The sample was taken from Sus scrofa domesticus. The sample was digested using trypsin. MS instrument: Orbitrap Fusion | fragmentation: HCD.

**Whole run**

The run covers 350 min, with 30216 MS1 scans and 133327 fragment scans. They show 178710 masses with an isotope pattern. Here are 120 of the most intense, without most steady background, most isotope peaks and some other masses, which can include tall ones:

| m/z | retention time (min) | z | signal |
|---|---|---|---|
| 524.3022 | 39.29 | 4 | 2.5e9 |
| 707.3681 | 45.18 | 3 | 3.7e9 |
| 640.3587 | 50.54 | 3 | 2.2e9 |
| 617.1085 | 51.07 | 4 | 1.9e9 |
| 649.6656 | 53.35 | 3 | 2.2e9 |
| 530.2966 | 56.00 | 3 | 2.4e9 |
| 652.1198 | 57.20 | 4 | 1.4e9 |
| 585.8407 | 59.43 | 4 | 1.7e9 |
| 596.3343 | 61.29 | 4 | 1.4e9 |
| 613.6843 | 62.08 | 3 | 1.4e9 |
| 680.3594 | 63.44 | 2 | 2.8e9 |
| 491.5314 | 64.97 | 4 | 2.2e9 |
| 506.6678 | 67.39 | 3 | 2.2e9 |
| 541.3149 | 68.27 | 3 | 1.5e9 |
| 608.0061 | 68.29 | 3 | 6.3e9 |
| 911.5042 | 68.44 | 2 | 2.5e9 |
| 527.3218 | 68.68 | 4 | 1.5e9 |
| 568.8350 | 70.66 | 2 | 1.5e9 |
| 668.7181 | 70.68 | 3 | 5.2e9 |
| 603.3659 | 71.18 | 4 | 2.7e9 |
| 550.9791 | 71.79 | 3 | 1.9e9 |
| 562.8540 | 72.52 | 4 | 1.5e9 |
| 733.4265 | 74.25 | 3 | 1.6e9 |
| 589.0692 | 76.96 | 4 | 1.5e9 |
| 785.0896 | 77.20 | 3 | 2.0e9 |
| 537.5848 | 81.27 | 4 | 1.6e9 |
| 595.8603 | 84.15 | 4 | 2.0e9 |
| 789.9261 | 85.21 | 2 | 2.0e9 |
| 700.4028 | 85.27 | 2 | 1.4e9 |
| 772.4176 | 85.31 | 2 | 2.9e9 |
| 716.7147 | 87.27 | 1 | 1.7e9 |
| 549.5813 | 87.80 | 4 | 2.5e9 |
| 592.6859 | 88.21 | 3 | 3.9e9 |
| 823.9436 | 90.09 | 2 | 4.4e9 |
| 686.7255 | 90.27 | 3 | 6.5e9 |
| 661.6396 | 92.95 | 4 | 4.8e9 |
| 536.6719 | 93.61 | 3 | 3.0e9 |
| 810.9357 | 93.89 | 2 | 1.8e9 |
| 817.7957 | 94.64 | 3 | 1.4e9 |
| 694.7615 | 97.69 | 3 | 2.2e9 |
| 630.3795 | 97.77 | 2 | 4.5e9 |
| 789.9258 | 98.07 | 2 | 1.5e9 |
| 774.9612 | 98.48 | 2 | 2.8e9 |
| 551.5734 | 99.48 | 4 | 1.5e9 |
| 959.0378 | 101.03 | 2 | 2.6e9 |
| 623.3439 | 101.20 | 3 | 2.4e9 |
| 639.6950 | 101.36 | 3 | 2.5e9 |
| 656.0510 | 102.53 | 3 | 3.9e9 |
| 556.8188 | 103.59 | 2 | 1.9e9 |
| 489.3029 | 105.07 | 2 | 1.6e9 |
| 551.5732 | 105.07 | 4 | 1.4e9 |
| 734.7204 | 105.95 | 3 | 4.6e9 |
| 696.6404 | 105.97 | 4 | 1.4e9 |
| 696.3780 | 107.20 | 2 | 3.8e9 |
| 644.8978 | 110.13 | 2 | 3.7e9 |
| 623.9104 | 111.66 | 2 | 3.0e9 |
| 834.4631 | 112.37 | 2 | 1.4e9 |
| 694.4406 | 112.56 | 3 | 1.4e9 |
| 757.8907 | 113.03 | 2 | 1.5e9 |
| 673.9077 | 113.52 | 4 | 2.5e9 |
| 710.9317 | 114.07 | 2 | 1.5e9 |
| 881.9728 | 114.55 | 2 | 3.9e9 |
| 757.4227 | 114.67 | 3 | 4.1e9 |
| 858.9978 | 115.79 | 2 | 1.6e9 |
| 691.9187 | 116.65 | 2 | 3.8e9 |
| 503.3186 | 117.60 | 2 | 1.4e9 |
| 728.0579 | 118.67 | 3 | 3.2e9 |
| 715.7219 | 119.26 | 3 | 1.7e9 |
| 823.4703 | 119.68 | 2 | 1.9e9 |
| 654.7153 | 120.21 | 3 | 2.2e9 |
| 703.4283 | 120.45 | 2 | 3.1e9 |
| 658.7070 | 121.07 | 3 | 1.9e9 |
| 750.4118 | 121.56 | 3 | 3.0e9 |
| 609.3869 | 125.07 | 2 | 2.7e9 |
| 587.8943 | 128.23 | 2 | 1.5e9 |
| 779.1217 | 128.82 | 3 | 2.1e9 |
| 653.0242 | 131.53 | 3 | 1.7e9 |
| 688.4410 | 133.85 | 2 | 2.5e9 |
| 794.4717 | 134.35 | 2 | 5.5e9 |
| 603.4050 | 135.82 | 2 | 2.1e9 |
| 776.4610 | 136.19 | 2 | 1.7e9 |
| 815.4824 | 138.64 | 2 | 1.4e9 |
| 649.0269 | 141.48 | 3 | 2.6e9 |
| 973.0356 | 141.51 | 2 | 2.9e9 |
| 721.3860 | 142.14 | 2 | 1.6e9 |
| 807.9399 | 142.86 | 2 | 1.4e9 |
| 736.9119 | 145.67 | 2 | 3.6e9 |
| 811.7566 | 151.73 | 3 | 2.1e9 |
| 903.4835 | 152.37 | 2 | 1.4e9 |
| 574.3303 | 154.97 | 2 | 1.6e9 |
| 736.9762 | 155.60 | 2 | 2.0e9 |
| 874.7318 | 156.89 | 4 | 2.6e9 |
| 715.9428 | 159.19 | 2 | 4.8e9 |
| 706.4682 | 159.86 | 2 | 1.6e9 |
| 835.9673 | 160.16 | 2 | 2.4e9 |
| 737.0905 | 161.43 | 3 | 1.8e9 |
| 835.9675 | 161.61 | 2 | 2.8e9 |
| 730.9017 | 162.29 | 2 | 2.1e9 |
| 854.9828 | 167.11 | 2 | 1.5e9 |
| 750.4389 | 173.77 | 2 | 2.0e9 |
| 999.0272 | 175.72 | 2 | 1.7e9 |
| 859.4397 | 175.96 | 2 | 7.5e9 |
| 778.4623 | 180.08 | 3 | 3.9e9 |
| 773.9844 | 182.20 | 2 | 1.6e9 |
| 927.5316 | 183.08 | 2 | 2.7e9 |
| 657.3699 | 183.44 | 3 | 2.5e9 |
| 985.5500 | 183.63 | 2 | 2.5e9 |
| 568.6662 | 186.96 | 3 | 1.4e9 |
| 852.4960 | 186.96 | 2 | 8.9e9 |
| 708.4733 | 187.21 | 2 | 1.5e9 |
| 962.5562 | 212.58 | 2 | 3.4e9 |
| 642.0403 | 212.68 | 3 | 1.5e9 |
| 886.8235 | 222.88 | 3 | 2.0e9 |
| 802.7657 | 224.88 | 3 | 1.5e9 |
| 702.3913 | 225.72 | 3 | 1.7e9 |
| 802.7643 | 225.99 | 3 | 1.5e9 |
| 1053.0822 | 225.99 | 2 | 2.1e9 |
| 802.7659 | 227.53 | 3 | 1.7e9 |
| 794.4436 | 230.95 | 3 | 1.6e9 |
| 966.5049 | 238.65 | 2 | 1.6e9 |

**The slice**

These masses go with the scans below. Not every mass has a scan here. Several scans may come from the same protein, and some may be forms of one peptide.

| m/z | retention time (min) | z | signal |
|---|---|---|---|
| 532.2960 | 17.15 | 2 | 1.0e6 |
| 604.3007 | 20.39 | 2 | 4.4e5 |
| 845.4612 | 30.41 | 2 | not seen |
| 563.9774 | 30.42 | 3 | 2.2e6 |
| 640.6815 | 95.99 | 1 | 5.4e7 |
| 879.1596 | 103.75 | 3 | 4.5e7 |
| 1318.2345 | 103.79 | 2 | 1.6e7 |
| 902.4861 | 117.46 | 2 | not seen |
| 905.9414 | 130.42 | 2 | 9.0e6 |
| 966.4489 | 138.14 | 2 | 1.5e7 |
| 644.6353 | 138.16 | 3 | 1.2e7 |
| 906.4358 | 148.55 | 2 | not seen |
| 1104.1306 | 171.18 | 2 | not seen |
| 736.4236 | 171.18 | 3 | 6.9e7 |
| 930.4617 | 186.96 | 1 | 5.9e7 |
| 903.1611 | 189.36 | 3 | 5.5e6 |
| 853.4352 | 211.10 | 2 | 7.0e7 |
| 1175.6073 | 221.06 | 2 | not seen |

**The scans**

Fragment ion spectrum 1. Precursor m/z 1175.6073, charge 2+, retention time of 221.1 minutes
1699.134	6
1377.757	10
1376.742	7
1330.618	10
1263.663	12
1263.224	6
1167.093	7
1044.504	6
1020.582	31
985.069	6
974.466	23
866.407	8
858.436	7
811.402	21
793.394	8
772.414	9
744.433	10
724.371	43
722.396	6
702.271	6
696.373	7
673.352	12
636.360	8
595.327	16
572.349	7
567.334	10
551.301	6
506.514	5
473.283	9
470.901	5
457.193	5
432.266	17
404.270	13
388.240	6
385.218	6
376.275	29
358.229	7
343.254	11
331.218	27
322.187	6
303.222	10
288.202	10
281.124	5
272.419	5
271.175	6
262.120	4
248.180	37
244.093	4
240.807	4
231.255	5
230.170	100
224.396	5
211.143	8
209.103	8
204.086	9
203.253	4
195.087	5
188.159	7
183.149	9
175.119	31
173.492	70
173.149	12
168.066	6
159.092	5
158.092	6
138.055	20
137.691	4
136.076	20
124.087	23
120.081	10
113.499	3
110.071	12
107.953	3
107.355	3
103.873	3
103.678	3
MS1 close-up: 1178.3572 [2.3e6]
What it could be: {"(+229.16)-TTYESYLGADYITAVANLR": 0.99}
Assignments: imm Y 136.076 | y1-NH3 158.092 | y1 175.119 | tag ion 230.170 | internal GAD 244.093 | y2-NH3 271.175 | y2 288.202 | a1 303.222 | b1 331.218 | y3-NH3 385.218 | a2 404.270 | b2 432.266 | y4 473.283 | a3 567.334 | y5 572.349 | b3 595.327 | a4 696.373 | b4 724.371 | y7 744.433 | b5-H2O 793.394 | b5 811.402 | b6 974.466 | y9 1020.582 | prec-NH3 2+ 1167.093 | y12 1263.663 | b10 1330.618 | y13 1376.742

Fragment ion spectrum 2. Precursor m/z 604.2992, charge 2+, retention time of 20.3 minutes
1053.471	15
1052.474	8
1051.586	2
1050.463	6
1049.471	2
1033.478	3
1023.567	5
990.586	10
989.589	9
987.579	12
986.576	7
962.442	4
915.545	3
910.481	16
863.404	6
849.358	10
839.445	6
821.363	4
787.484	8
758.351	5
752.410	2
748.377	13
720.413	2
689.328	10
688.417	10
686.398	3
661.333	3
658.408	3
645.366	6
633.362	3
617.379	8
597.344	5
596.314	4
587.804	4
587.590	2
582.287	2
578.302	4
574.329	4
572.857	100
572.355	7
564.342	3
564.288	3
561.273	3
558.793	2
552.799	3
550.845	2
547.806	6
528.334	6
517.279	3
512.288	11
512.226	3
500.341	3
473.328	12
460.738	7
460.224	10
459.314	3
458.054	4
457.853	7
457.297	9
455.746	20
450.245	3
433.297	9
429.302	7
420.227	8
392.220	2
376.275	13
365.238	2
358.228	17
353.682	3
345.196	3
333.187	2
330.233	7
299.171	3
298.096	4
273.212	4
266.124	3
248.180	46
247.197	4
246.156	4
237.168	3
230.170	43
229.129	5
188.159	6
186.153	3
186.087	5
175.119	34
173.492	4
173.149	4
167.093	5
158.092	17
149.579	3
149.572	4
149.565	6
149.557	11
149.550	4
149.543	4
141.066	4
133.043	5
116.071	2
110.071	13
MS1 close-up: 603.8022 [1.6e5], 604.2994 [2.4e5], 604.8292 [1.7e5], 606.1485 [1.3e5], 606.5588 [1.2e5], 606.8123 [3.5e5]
What it could be: {"(+229.16)-DDTQC(+57.02)LAR": 0.99}
Assignments: imm C(cam) 133.043 | y1-NH3 158.092 | y1 175.119 | y2-NH3 229.129 | tag ion 230.170 | y2 246.156 | b1 345.196 | b2 460.224 | b3 561.273 | a4 661.333 | b4 689.328 | y6 748.377 | a5 821.363 | b5 849.358 | y7 863.404 | b6 962.442 | b7 1033.478

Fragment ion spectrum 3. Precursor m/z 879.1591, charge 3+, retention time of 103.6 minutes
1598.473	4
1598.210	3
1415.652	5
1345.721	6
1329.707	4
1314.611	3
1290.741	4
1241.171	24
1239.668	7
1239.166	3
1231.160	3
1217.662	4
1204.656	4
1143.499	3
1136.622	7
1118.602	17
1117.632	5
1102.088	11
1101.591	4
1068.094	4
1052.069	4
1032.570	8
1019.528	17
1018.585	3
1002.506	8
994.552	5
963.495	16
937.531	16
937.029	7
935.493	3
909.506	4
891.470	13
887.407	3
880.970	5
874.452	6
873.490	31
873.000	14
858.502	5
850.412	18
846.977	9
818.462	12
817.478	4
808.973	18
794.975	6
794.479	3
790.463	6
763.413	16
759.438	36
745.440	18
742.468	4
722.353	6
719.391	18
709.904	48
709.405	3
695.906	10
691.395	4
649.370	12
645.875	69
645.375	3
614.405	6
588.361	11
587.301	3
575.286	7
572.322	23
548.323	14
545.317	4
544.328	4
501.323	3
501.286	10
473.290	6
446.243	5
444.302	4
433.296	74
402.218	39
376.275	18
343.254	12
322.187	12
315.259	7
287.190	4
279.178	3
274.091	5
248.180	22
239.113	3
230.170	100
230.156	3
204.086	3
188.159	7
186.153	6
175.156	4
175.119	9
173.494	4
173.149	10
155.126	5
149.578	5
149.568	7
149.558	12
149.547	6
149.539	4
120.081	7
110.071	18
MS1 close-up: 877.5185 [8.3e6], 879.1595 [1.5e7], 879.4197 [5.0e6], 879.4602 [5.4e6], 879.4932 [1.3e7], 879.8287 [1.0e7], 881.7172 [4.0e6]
What it could be: {"(+229.16)-GDVAFVK(+229.16)DQVVQQNTDGK(+229.16)": 0.99}
Assignments: imm F 120.081 | tag ion 230.170 | b1 287.190 | y1 376.275 | b2 402.218 | y2 433.296 | y6 2+ 446.243 | a3 473.290 | b3 501.286 | a4 544.328 | y3 548.323 | b4 572.322 | b7 2+ 588.361 | b8 2+ 645.875 | y4 649.370 | a5 691.395 | b9 2+ 709.904 | b5 719.391 | b10 2+ 759.438 | y5 763.413 | a6 790.463 | b11 2+ 808.973 | b6 818.462 | b12 2+ 873.000 | prec-NH3 3+ 873.490 | y6-NH3 874.452 | y6 891.470 | y12 2+ 909.506 | b13 2+ 937.029 | y7-NH3 1002.506 | y7 1019.528 | y14 2+ 1032.570 | y15 2+ 1068.094 | b16 2+ 1102.088 | y16 2+ 1117.632 | y8 1118.602 | y9 1217.662 | b8 1290.741 | y10 1345.721
Probable co-eluting peptide: (+229.16)-ITGLQEGNTYEFR (2+), giving y1 175.119 | y2 322.187 | b2 444.302 | b3 501.323 | b4 614.405 | b5 742.468 | y9 1143.499

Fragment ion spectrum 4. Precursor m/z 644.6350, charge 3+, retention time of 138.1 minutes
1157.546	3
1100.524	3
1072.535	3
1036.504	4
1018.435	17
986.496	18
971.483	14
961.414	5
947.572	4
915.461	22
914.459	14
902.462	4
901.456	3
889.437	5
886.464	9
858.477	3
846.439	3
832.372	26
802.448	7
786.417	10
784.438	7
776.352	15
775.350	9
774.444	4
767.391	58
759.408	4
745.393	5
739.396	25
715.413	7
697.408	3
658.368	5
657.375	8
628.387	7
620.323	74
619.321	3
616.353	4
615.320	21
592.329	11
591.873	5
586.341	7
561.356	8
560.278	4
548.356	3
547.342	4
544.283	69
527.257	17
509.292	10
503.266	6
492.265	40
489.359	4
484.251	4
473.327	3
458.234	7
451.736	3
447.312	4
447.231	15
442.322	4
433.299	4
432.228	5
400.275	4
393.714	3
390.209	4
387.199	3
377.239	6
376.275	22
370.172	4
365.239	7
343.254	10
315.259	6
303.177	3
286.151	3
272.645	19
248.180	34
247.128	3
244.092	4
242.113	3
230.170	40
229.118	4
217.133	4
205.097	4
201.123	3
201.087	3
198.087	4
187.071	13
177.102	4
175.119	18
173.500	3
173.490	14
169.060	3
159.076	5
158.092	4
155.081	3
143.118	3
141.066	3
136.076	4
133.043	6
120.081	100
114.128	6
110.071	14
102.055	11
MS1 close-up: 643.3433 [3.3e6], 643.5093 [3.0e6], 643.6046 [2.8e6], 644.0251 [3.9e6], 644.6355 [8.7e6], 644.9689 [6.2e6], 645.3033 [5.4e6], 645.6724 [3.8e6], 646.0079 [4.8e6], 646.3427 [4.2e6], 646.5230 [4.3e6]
What it could be: {"(+229.16)-FDQFFGEGC(+57.02)APGSQR": 0.99}
Assignments: imm E 102.055 | imm F 120.081 | imm C(cam) 133.043 | internal PG 155.081 | y1-NH3 158.092 | internal GE-CO 159.076 | internal GE-H2O 169.060 | y1 175.119 | internal FG-CO 177.102 | internal GE 187.071 | internal FG 205.097 | tag ion 230.170 | internal PGS 242.113 | internal DQ 244.092 | y5 2+ 272.645 | y2-NH3 286.151 | y2 303.177 | internal PGSQ 370.172 | b1 377.239 | y3 390.209 | y4 447.231 | b2 492.265 | y5-NH3 527.257 | y5 544.283 | a3 592.329 | y6 615.320 | b3 620.323 | a4 739.396 | b4 767.391 | y7 775.350 | y8 832.372 | a5 886.464 | b5 914.459 | y9 961.414 | b6 971.483 | y10 1018.435 | a7 1072.535 | b7 1100.524 | b8 1157.546

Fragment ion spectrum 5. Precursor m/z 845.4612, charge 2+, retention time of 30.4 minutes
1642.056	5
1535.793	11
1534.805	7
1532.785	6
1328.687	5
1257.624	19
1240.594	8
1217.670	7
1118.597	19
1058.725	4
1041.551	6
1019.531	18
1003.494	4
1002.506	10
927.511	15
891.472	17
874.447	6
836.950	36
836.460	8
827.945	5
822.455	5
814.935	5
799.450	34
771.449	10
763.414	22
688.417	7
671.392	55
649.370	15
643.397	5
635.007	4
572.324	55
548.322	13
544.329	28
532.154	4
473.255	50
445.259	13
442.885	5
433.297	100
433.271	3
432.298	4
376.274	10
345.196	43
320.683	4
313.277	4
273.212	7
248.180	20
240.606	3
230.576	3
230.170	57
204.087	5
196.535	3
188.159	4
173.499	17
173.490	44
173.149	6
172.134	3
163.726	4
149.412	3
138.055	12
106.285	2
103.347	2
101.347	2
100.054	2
Relative to scan 3, the neutral mass is about 945.55 Da lighter. Shared peaks include scan 3's y2, y3, y4, y5, y6, y7, y8 and y9. Moved by the same mass: scan 3's b8 to 345.196 (b1 here).
What it could be: {"(+229.16)-DQVVQQNTDGK(+229.16)": 0.99}
Assignments: tag ion 230.170 | b1 345.196 | y1 376.274 | y2 433.297 | a2 445.259 | b2 473.255 | a3 544.329 | y3 548.322 | b3 572.324 | a4 643.397 | y4 649.370 | b4 671.392 | y5 763.414 | a5 771.449 | b5 799.450 | prec-H2O 2+ 836.460 | prec-NH3 2+ 836.950 | y6-NH3 874.447 | y6 891.472 | b6 927.511 | y7-NH3 1002.506 | y7 1019.531 | b7 1041.551 | y8 1118.597 | y9 1217.670 | b9-NH3 1240.594 | b9 1257.624 | y10-NH3 1328.687

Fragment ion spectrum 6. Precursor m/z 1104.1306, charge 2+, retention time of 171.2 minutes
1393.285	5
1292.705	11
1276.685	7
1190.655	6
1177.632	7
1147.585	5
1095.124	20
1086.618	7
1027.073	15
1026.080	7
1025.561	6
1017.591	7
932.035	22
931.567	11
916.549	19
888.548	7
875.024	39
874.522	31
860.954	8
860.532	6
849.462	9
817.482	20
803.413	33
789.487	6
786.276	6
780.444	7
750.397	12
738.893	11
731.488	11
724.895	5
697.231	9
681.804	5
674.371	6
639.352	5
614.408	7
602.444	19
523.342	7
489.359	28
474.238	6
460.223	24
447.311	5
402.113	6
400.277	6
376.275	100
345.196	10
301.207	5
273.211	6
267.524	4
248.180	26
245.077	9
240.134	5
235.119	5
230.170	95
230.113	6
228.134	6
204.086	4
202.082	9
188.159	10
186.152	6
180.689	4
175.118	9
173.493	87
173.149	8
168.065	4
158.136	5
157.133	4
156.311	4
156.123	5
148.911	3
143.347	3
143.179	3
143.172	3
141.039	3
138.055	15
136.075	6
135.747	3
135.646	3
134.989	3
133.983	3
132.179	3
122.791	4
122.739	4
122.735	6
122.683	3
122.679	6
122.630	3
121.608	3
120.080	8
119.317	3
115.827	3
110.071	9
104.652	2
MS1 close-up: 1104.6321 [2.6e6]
What it could be: {"(+229.16)-DDK(+229.16)VTC(+57.02)VAEELLK(+229.16)": 0.99}
Assignments: tag ion 230.170 | b1 345.196 | y1 376.275 | b2 460.223 | y2 489.359 | y3 602.444 | b8 2+ 674.371 | y4 731.488 | b9 2+ 738.893 | a3 789.487 | b10 2+ 803.413 | b3 817.482 | y5 860.532 | y11 2+ 874.522 | y11 2+ M+1 875.024 | b4 916.549 | y6 931.567 | y12 2+ 932.035 | b5 1017.591 | prec-H2O 2+ 1095.124 | b6 1177.632 | y8 1190.655 | b7 1276.685

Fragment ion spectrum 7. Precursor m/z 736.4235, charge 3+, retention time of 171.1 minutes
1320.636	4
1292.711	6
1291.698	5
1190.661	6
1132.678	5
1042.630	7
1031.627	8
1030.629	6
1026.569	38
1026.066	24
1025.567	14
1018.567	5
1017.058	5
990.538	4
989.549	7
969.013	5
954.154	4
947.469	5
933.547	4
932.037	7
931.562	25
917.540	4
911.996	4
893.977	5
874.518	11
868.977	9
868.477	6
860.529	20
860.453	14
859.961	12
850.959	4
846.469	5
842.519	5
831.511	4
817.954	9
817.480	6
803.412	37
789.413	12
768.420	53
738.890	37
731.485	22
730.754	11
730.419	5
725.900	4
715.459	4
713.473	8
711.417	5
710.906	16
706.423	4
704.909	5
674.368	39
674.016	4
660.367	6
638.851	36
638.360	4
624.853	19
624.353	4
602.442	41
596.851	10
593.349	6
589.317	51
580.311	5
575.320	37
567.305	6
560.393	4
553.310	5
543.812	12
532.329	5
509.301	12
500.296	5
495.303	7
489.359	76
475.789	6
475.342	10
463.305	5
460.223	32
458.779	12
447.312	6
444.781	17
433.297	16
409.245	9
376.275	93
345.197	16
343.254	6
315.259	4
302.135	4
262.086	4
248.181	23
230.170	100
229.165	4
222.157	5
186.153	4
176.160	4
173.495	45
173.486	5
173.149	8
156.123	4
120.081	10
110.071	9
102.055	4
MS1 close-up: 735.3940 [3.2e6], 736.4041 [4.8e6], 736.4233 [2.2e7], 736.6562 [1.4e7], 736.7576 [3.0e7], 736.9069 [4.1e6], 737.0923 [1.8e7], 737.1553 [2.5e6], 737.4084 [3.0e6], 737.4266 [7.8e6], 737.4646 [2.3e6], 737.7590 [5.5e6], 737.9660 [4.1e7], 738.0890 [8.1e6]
Same neutral mass as scan 6, in a different charge state and at about the same time. Recurring here: that scan's y2, y3, y4, y5, y6, y8, y11 2+ and y12 2+.
What it could be: {"(+229.16)-DDK(+229.16)VTC(+57.02)VAEELLK(+229.16)": 0.99}
Assignments: imm E 102.055 | tag ion 230.170 | internal TC(+57.02) 262.086 | b1 345.197 | y1 376.275 | b3 2+ 409.245 | b4 2+ 458.779 | b2 460.223 | y2 489.359 | b5-H2O 2+ 500.296 | b5 2+ 509.301 | b6-H2O 2+ 580.311 | b6 2+ 589.317 | y3 602.442 | b7 2+ 638.851 | b8 2+ 674.368 | y4-H2O 713.473 | prec-H2O 3+ 730.419 | prec-NH3 3+ 730.754 | y4 731.485 | b9 2+ 738.890 | b10 2+ 803.412 | b3 817.480 | y5-H2O 842.519 | b11 2+ 859.961 | y5 860.529 | y11 2+ 874.518 | y6 931.562 | y12 2+ 932.037 | y7 1030.629 | y7 M+1 1031.627 | y8 1190.661 | y9 1291.698 | y9 M+1 1292.711

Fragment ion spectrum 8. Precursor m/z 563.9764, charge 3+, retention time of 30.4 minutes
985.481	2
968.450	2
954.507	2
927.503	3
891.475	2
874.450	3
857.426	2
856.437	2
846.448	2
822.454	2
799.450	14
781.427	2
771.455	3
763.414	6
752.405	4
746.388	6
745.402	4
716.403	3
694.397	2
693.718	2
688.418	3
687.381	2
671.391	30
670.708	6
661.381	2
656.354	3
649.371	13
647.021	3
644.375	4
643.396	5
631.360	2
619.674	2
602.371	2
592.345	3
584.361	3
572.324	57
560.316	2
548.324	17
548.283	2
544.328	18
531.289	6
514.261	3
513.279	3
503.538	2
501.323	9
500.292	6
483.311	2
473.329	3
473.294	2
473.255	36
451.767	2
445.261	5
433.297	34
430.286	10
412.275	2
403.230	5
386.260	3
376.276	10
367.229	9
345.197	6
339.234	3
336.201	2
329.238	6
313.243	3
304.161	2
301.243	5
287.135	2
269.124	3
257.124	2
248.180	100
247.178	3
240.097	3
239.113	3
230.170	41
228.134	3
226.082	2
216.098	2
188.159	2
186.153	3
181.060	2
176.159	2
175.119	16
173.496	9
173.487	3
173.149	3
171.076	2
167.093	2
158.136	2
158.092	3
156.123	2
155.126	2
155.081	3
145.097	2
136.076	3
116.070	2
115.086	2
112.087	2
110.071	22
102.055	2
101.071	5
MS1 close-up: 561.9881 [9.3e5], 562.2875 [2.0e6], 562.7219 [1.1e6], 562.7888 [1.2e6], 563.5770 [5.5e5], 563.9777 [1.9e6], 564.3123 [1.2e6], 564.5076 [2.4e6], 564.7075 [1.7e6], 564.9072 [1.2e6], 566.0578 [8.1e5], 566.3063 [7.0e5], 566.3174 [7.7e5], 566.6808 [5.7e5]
Same neutral mass as scan 5, in a different charge state and at about the same time. The peaks in common include scan 5's b5, b6, y1, y2, y3, y4, y5 and y6.
What it could be: {"(+229.16)-DQVVQQNTDGK(+229.16)": 0.99}
Assignments: imm Q 101.071 | internal NT 216.098 | internal QV 228.134 | tag ion 230.170 | internal QQ 257.124 | b1 345.197 | y1 376.276 | y2 433.297 | a2 445.261 | b2 473.255 | a3 544.328 | y3 548.324 | b3 572.324 | y4-H2O 631.360 | a4 643.396 | y4 649.371 | b4 671.391 | y5-H2O 745.402 | y5-NH3 746.388 | y5 763.414 | a5 771.455 | b5 799.450 | y6-NH3 874.450 | y6 891.475 | b6 927.503

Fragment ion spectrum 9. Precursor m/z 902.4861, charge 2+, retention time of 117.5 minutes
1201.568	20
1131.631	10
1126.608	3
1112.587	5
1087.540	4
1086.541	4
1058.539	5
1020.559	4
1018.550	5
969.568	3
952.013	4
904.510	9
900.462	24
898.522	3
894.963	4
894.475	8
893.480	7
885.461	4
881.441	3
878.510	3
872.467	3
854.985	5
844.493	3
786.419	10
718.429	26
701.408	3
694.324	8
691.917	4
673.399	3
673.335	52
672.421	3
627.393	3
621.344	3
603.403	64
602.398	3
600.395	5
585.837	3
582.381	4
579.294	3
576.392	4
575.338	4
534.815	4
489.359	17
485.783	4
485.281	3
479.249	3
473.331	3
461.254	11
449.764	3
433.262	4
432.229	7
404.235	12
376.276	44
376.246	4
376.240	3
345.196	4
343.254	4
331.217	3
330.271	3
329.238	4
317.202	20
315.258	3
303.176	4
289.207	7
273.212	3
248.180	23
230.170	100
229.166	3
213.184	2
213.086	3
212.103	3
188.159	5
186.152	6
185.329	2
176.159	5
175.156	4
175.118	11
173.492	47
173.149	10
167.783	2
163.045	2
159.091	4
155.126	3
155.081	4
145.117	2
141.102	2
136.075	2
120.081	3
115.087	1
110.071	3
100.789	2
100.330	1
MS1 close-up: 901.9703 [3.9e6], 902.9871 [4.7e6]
What it could be: {"(+229.16)-SSGPDLNWN(+0.98)NLK(+229.16)": 0.99}
Assignments: internal GP 155.081 | imm W 159.091 | internal PD 213.086 | tag ion 230.170 | a1 289.207 | b1 317.202 | a2 376.240 | y1 376.276 | b2 404.235 | a3 433.262 | b3 461.254 | y2 489.359 | y3 603.403 | b5 673.335 | y4-NH3 701.408 | y4 718.429 | b6 786.419 | a7 872.467 | prec-H2O 2+ 893.480 | b7 900.462 | y5 904.510 | y6 1018.550 | a8 1058.539 | b8 1086.541 | b8 M+1 1087.540 | y7 1131.631 | b9 1201.568

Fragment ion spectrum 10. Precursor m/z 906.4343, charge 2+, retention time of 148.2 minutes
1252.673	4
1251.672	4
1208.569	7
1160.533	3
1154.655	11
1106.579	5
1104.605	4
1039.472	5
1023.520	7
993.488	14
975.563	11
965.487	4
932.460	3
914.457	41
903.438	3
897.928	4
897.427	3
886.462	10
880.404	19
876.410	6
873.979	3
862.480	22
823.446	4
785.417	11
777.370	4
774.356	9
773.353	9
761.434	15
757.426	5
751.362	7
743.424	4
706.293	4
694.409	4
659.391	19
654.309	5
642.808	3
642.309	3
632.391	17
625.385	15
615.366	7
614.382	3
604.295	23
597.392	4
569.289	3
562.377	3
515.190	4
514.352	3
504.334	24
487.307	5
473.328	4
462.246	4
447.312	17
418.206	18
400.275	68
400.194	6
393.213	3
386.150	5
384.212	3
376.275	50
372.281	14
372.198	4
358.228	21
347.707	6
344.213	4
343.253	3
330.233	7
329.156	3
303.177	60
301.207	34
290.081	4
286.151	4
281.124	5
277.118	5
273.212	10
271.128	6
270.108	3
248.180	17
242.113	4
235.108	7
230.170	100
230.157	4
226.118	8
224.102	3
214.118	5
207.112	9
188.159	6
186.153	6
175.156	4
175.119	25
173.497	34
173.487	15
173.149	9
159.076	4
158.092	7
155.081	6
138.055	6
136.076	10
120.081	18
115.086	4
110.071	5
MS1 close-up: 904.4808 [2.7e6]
What it could be: {"(+229.16)-QMDFELLC(+57.02)QN(+0.98)GAR": 0.99}
Assignments: imm F 120.081 | y1-NH3 158.092 | y1 175.119 | tag ion 230.170 | y3-NH3 286.151 | y3 303.177 | a1 330.233 | b1 358.228 | y4-H2O 400.194 | y4 418.206 | b3 604.295 | y6 706.293 | b4 751.362 | b5 880.404 | prec-H2O 2+ 897.427 | prec-NH3 2+ 897.928 | y8 932.460 | b6 993.488 | b7 1106.579 | y10 1208.569

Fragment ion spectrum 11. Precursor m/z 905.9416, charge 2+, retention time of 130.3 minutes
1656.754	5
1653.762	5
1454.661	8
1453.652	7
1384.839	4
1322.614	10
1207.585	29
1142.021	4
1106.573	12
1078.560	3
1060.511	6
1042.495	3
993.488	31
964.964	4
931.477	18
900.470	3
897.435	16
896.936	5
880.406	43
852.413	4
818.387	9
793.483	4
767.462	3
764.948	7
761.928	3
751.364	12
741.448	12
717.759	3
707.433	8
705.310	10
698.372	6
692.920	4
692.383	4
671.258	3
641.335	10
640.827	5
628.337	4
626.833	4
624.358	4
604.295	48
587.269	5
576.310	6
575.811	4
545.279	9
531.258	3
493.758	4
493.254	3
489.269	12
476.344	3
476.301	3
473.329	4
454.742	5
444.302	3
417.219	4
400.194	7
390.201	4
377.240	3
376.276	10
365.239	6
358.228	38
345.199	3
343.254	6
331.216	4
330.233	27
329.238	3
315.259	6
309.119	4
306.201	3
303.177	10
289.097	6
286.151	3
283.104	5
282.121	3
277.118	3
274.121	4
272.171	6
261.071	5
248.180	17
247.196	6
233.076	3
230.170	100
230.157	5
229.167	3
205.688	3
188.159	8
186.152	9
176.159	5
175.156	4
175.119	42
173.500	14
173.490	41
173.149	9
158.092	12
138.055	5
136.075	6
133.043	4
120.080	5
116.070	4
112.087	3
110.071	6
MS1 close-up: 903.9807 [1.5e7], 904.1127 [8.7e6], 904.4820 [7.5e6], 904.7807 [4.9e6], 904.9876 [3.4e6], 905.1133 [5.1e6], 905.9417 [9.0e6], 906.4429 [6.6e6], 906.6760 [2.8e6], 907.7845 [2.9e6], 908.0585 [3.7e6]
Compared with scan 10, the neutral mass is about 0.99 Da lighter. The peaks in common include scan 10's b1, b3, b4, b5, b6, b7, y1 and y3. Moved by the same mass: that scan's y4 to 417.219, y6 to 705.310, y8 to 931.477, y10 to 1207.585.
What it could be: {"(+229.16)-QMDFELLC(+57.02)QNGAR": 0.99}
Assignments: imm R-NH3 112.087 | imm F 120.080 | imm C(cam) 133.043 | y1-NH3 158.092 | y1 175.119 | tag ion 230.170 | internal LC(+57.02) 274.121 | internal FE 277.118 | y3-NH3 286.151 | internal C(+57.02)Q 289.097 | y3 303.177 | a1 330.233 | b1 358.228 | internal FEL 390.201 | y4-NH3 400.194 | y4 417.219 | b2 489.269 | y5 545.279 | b3-NH3 587.269 | b3 604.295 | y6 705.310 | b4 751.364 | y7 818.387 | a5 852.413 | b5 880.406 | prec-H2O 2+ 896.936 | prec-NH3 2+ 897.435 | y8 931.477 | b6 993.488 | y9 1060.511 | b7 1106.573 | y10 1207.585 | y11 1322.614 | y12 1453.652 | y12 M+1 1454.661

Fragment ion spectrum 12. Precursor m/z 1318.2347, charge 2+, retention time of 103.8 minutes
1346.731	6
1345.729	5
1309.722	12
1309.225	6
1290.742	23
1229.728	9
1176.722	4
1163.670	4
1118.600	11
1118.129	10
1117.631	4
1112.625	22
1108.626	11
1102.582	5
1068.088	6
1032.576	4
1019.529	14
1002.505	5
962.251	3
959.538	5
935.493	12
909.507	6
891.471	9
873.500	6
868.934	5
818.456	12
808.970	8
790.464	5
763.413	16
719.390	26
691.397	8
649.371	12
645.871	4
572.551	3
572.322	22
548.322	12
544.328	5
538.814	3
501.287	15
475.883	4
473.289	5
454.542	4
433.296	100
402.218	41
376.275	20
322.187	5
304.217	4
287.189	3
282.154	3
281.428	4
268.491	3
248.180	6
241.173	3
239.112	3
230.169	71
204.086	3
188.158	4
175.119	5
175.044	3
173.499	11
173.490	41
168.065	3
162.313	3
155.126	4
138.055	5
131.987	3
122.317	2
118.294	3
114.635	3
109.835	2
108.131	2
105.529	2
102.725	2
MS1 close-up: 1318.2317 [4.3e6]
The same neutral mass as scan 3, in a different charge state and at about the same time. Shared peaks include that scan's y6, y7, y8, y10, y12 2+, y14 2+, y15 2+ and y16 2+.
What it could be: {"(+229.16)-GDVAFVK(+229.16)DQVVQQNTDGK(+229.16)": 0.99}
Assignments: tag ion 230.169 | b1 287.189 | y1 376.275 | b2 402.218 | y2 433.296 | a3 473.289 | b3 501.287 | a4 544.328 | y3 548.322 | b4 572.322 | y4 649.371 | a5 691.397 | b5 719.390 | y5 763.413 | a6 790.464 | b11 2+ 808.970 | b6 818.456 | y6 891.471 | y12 2+ 909.507 | y7-NH3 1002.505 | y7 1019.529 | y14 2+ 1032.576 | y15 2+ 1068.088 | y16-H2O 2+ 1108.626 | y16 2+ 1117.631 | y16 2+ M+1 1118.129 | y8 1118.600 | b8 1290.742 | prec-H2O 2+ 1309.225 | prec-NH3 2+ 1309.722 | y10 1345.729 | y10 M+1 1346.731

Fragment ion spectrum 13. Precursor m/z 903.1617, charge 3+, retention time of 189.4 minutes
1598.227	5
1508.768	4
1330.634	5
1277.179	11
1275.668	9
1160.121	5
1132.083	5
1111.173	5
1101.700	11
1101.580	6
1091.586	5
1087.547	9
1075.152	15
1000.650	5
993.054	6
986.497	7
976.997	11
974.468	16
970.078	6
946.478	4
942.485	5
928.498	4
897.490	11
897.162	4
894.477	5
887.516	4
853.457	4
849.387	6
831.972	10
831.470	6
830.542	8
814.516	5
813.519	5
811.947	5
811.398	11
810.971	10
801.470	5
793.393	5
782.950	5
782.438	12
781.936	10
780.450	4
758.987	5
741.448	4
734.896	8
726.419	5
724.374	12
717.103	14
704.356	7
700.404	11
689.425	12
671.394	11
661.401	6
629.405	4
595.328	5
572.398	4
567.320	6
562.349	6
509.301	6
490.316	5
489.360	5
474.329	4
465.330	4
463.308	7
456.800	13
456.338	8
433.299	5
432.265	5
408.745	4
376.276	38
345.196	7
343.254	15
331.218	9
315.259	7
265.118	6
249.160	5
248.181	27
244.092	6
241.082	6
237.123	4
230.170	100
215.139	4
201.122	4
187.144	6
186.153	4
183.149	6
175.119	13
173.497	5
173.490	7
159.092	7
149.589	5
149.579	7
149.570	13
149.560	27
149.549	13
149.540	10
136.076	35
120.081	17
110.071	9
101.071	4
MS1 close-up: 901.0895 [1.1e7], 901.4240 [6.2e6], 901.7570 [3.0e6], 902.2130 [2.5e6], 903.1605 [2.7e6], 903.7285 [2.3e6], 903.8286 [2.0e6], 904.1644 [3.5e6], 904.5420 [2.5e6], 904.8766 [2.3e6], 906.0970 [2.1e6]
Against scan 1, this peptide measures about 357.26 Da heavier. The peaks in common include scan 1's b1, b2, b3, b4, b5, b6 and b10. Shifted by that mass: scan 1's y4 to 830.542 (y5 here), y7 to 1101.700 (y8 here).
What it could be: {"(+229.16)-TTYESYLGADYITAVANLRK(+229.16)": 0.99}
Assignments: imm Y 136.076 | tag ion 230.170 | internal GAD 244.092 | b1 331.218 | y1 376.276 | b2 432.265 | y6-NH3 2+ 456.800 | b3 595.328 | y10 2+ 689.425 | b4 724.374 | b5-H2O 793.393 | y13 2+ 810.971 | b5 811.398 | y5-NH3 813.519 | y5-NH3 M+1 814.516 | y5 830.542 | prec-H2O 3+ 897.162 | prec-NH3 3+ 897.490 | a6 946.478 | b6 974.468 | y7 1000.650 | b7 1087.547 | y8 1101.700 | b10 1330.634

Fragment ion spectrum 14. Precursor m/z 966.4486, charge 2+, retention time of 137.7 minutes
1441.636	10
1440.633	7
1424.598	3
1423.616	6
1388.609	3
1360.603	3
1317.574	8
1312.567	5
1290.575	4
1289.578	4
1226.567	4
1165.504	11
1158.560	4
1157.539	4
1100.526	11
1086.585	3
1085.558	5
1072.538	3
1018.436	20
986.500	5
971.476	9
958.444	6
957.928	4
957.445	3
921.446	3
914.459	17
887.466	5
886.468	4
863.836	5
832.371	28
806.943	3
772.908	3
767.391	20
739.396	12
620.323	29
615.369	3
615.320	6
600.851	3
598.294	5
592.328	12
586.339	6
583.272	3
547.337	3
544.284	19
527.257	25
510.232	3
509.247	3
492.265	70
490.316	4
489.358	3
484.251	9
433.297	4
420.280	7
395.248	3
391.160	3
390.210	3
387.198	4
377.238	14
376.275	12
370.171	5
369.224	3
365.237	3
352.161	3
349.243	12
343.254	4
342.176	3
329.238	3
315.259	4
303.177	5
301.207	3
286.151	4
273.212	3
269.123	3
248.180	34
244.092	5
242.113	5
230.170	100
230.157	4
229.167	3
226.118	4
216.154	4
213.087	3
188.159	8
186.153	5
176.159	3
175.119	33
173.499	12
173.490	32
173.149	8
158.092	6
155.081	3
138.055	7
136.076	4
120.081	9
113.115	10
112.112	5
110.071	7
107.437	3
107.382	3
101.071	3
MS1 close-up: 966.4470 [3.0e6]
Same neutral mass as scan 4, at another charge and at about the same time. Shared peaks include scan 4's b8, y1, y2, y3, y5, y6, y8 and y10.
What it could be: {"(+229.16)-FDQFFGEGC(+57.02)APGSQR": 0.99}
Assignments: imm Q 101.071 | imm F 120.081 | internal PG 155.081 | y1-NH3 158.092 | y1 175.119 | internal APG 226.118 | tag ion 230.170 | internal PGS 242.113 | internal DQ 244.092 | y2-NH3 286.151 | y2 303.177 | a1 349.243 | internal PGSQ 370.171 | b1 377.238 | y3 390.210 | internal DQF 391.160 | b2 492.265 | y5-NH3 527.257 | y5 544.284 | a3 592.328 | y6-NH3 598.294 | y6 615.320 | b3 620.323 | a4 739.396 | b4 767.391 | y8 832.371 | a5 886.468 | a5 M+1 887.466 | b5 914.459 | prec-H2O 2+ 957.445 | prec-NH3 2+ 957.928 | b6 971.476 | y10 1018.436 | b7 1100.526 | b8 1157.539 | y11 1165.504 | a9 1289.578 | a9 M+1 1290.575 | y12 1312.567 | b9 1317.574 | b10 1388.609 | y13-NH3 1423.616 | y13 1440.633 | y13 M+1 1441.636

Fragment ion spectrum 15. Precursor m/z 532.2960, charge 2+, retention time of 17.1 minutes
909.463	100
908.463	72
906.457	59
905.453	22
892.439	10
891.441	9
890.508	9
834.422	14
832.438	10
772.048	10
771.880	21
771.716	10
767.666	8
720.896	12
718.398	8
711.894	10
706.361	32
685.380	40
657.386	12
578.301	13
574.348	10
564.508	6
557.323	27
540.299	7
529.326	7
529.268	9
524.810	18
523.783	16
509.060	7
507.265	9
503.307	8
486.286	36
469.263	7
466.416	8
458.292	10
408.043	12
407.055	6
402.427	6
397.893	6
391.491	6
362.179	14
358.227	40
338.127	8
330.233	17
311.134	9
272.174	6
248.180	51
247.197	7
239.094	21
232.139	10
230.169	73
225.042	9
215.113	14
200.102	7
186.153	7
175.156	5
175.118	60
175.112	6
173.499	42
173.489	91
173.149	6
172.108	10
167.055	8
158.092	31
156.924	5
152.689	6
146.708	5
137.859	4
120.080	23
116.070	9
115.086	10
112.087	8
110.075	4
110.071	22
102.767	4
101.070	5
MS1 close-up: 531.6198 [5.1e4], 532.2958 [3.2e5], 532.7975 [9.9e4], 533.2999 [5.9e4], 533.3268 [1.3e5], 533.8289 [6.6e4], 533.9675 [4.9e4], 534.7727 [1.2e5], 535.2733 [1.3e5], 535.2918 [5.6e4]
What it could be: {"(+229.16)-QQAQFGR": 0.99}
Assignments: imm Q 101.070 | imm R-NH3 112.087 | imm F 120.080 | y1-NH3 158.092 | y1 175.118 | y2-NH3 215.113 | tag ion 230.169 | y2 232.139 | a1 330.233 | b1 358.227 | y3-NH3 362.179 | a2 458.292 | b2-NH3 469.263 | b2 486.286 | y4 507.265 | prec-NH3 2+ 523.783 | a3 529.326 | b3-NH3 540.299 | b3 557.323 | y5 578.301 | a4 657.386 | b4 685.380 | y6 706.361

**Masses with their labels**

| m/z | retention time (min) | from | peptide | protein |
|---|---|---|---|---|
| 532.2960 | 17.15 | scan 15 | (+229.16)-QQAQFGR | TF |
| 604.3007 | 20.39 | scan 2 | (+229.16)-DDTQC(+57.02)LAR | TF |
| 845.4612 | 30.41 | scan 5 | (+229.16)-DQVVQQNTDGK(+229.16) | TF |
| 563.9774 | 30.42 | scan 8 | (+229.16)-DQVVQQNTDGK(+229.16) | TF |
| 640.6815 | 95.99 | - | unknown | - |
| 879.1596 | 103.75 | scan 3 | (+229.16)-GDVAFVK(+229.16)DQVVQQNTDGK(+229.16) | TF |
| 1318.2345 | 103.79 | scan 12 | (+229.16)-GDVAFVK(+229.16)DQVVQQNTDGK(+229.16) | TF |
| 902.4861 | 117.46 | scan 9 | (+229.16)-SSGPDLNWN(+0.98)NLK(+229.16) | TF |
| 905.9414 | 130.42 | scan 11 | (+229.16)-QMDFELLC(+57.02)QNGAR | TF |
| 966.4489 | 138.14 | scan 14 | (+229.16)-FDQFFGEGC(+57.02)APGSQR | TF |
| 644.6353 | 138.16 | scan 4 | (+229.16)-FDQFFGEGC(+57.02)APGSQR | TF |
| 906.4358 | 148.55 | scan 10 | (+229.16)-QMDFELLC(+57.02)QN(+0.98)GAR | TF |
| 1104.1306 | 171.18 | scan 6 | (+229.16)-DDK(+229.16)VTC(+57.02)VAEELLK(+229.16) | TF |
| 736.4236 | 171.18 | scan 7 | (+229.16)-DDK(+229.16)VTC(+57.02)VAEELLK(+229.16) | TF |
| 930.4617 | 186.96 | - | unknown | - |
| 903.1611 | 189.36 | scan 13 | (+229.16)-TTYESYLGADYITAVANLRK(+229.16) | TF |
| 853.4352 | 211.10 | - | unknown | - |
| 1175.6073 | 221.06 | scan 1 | (+229.16)-TTYESYLGADYITAVANLR | TF |

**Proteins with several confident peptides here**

- Scans 1, 2, 3, 4, 5, 6, 7, 8, 9, 10, 11, 12, 13, 14 and 15: 10 peptides of Serotransferrin (TF, P09571). These scans cover residues 440-451, 482-496, 537-554, 565-577, 600-619, 642-649 and 653-672 of its 696 residues.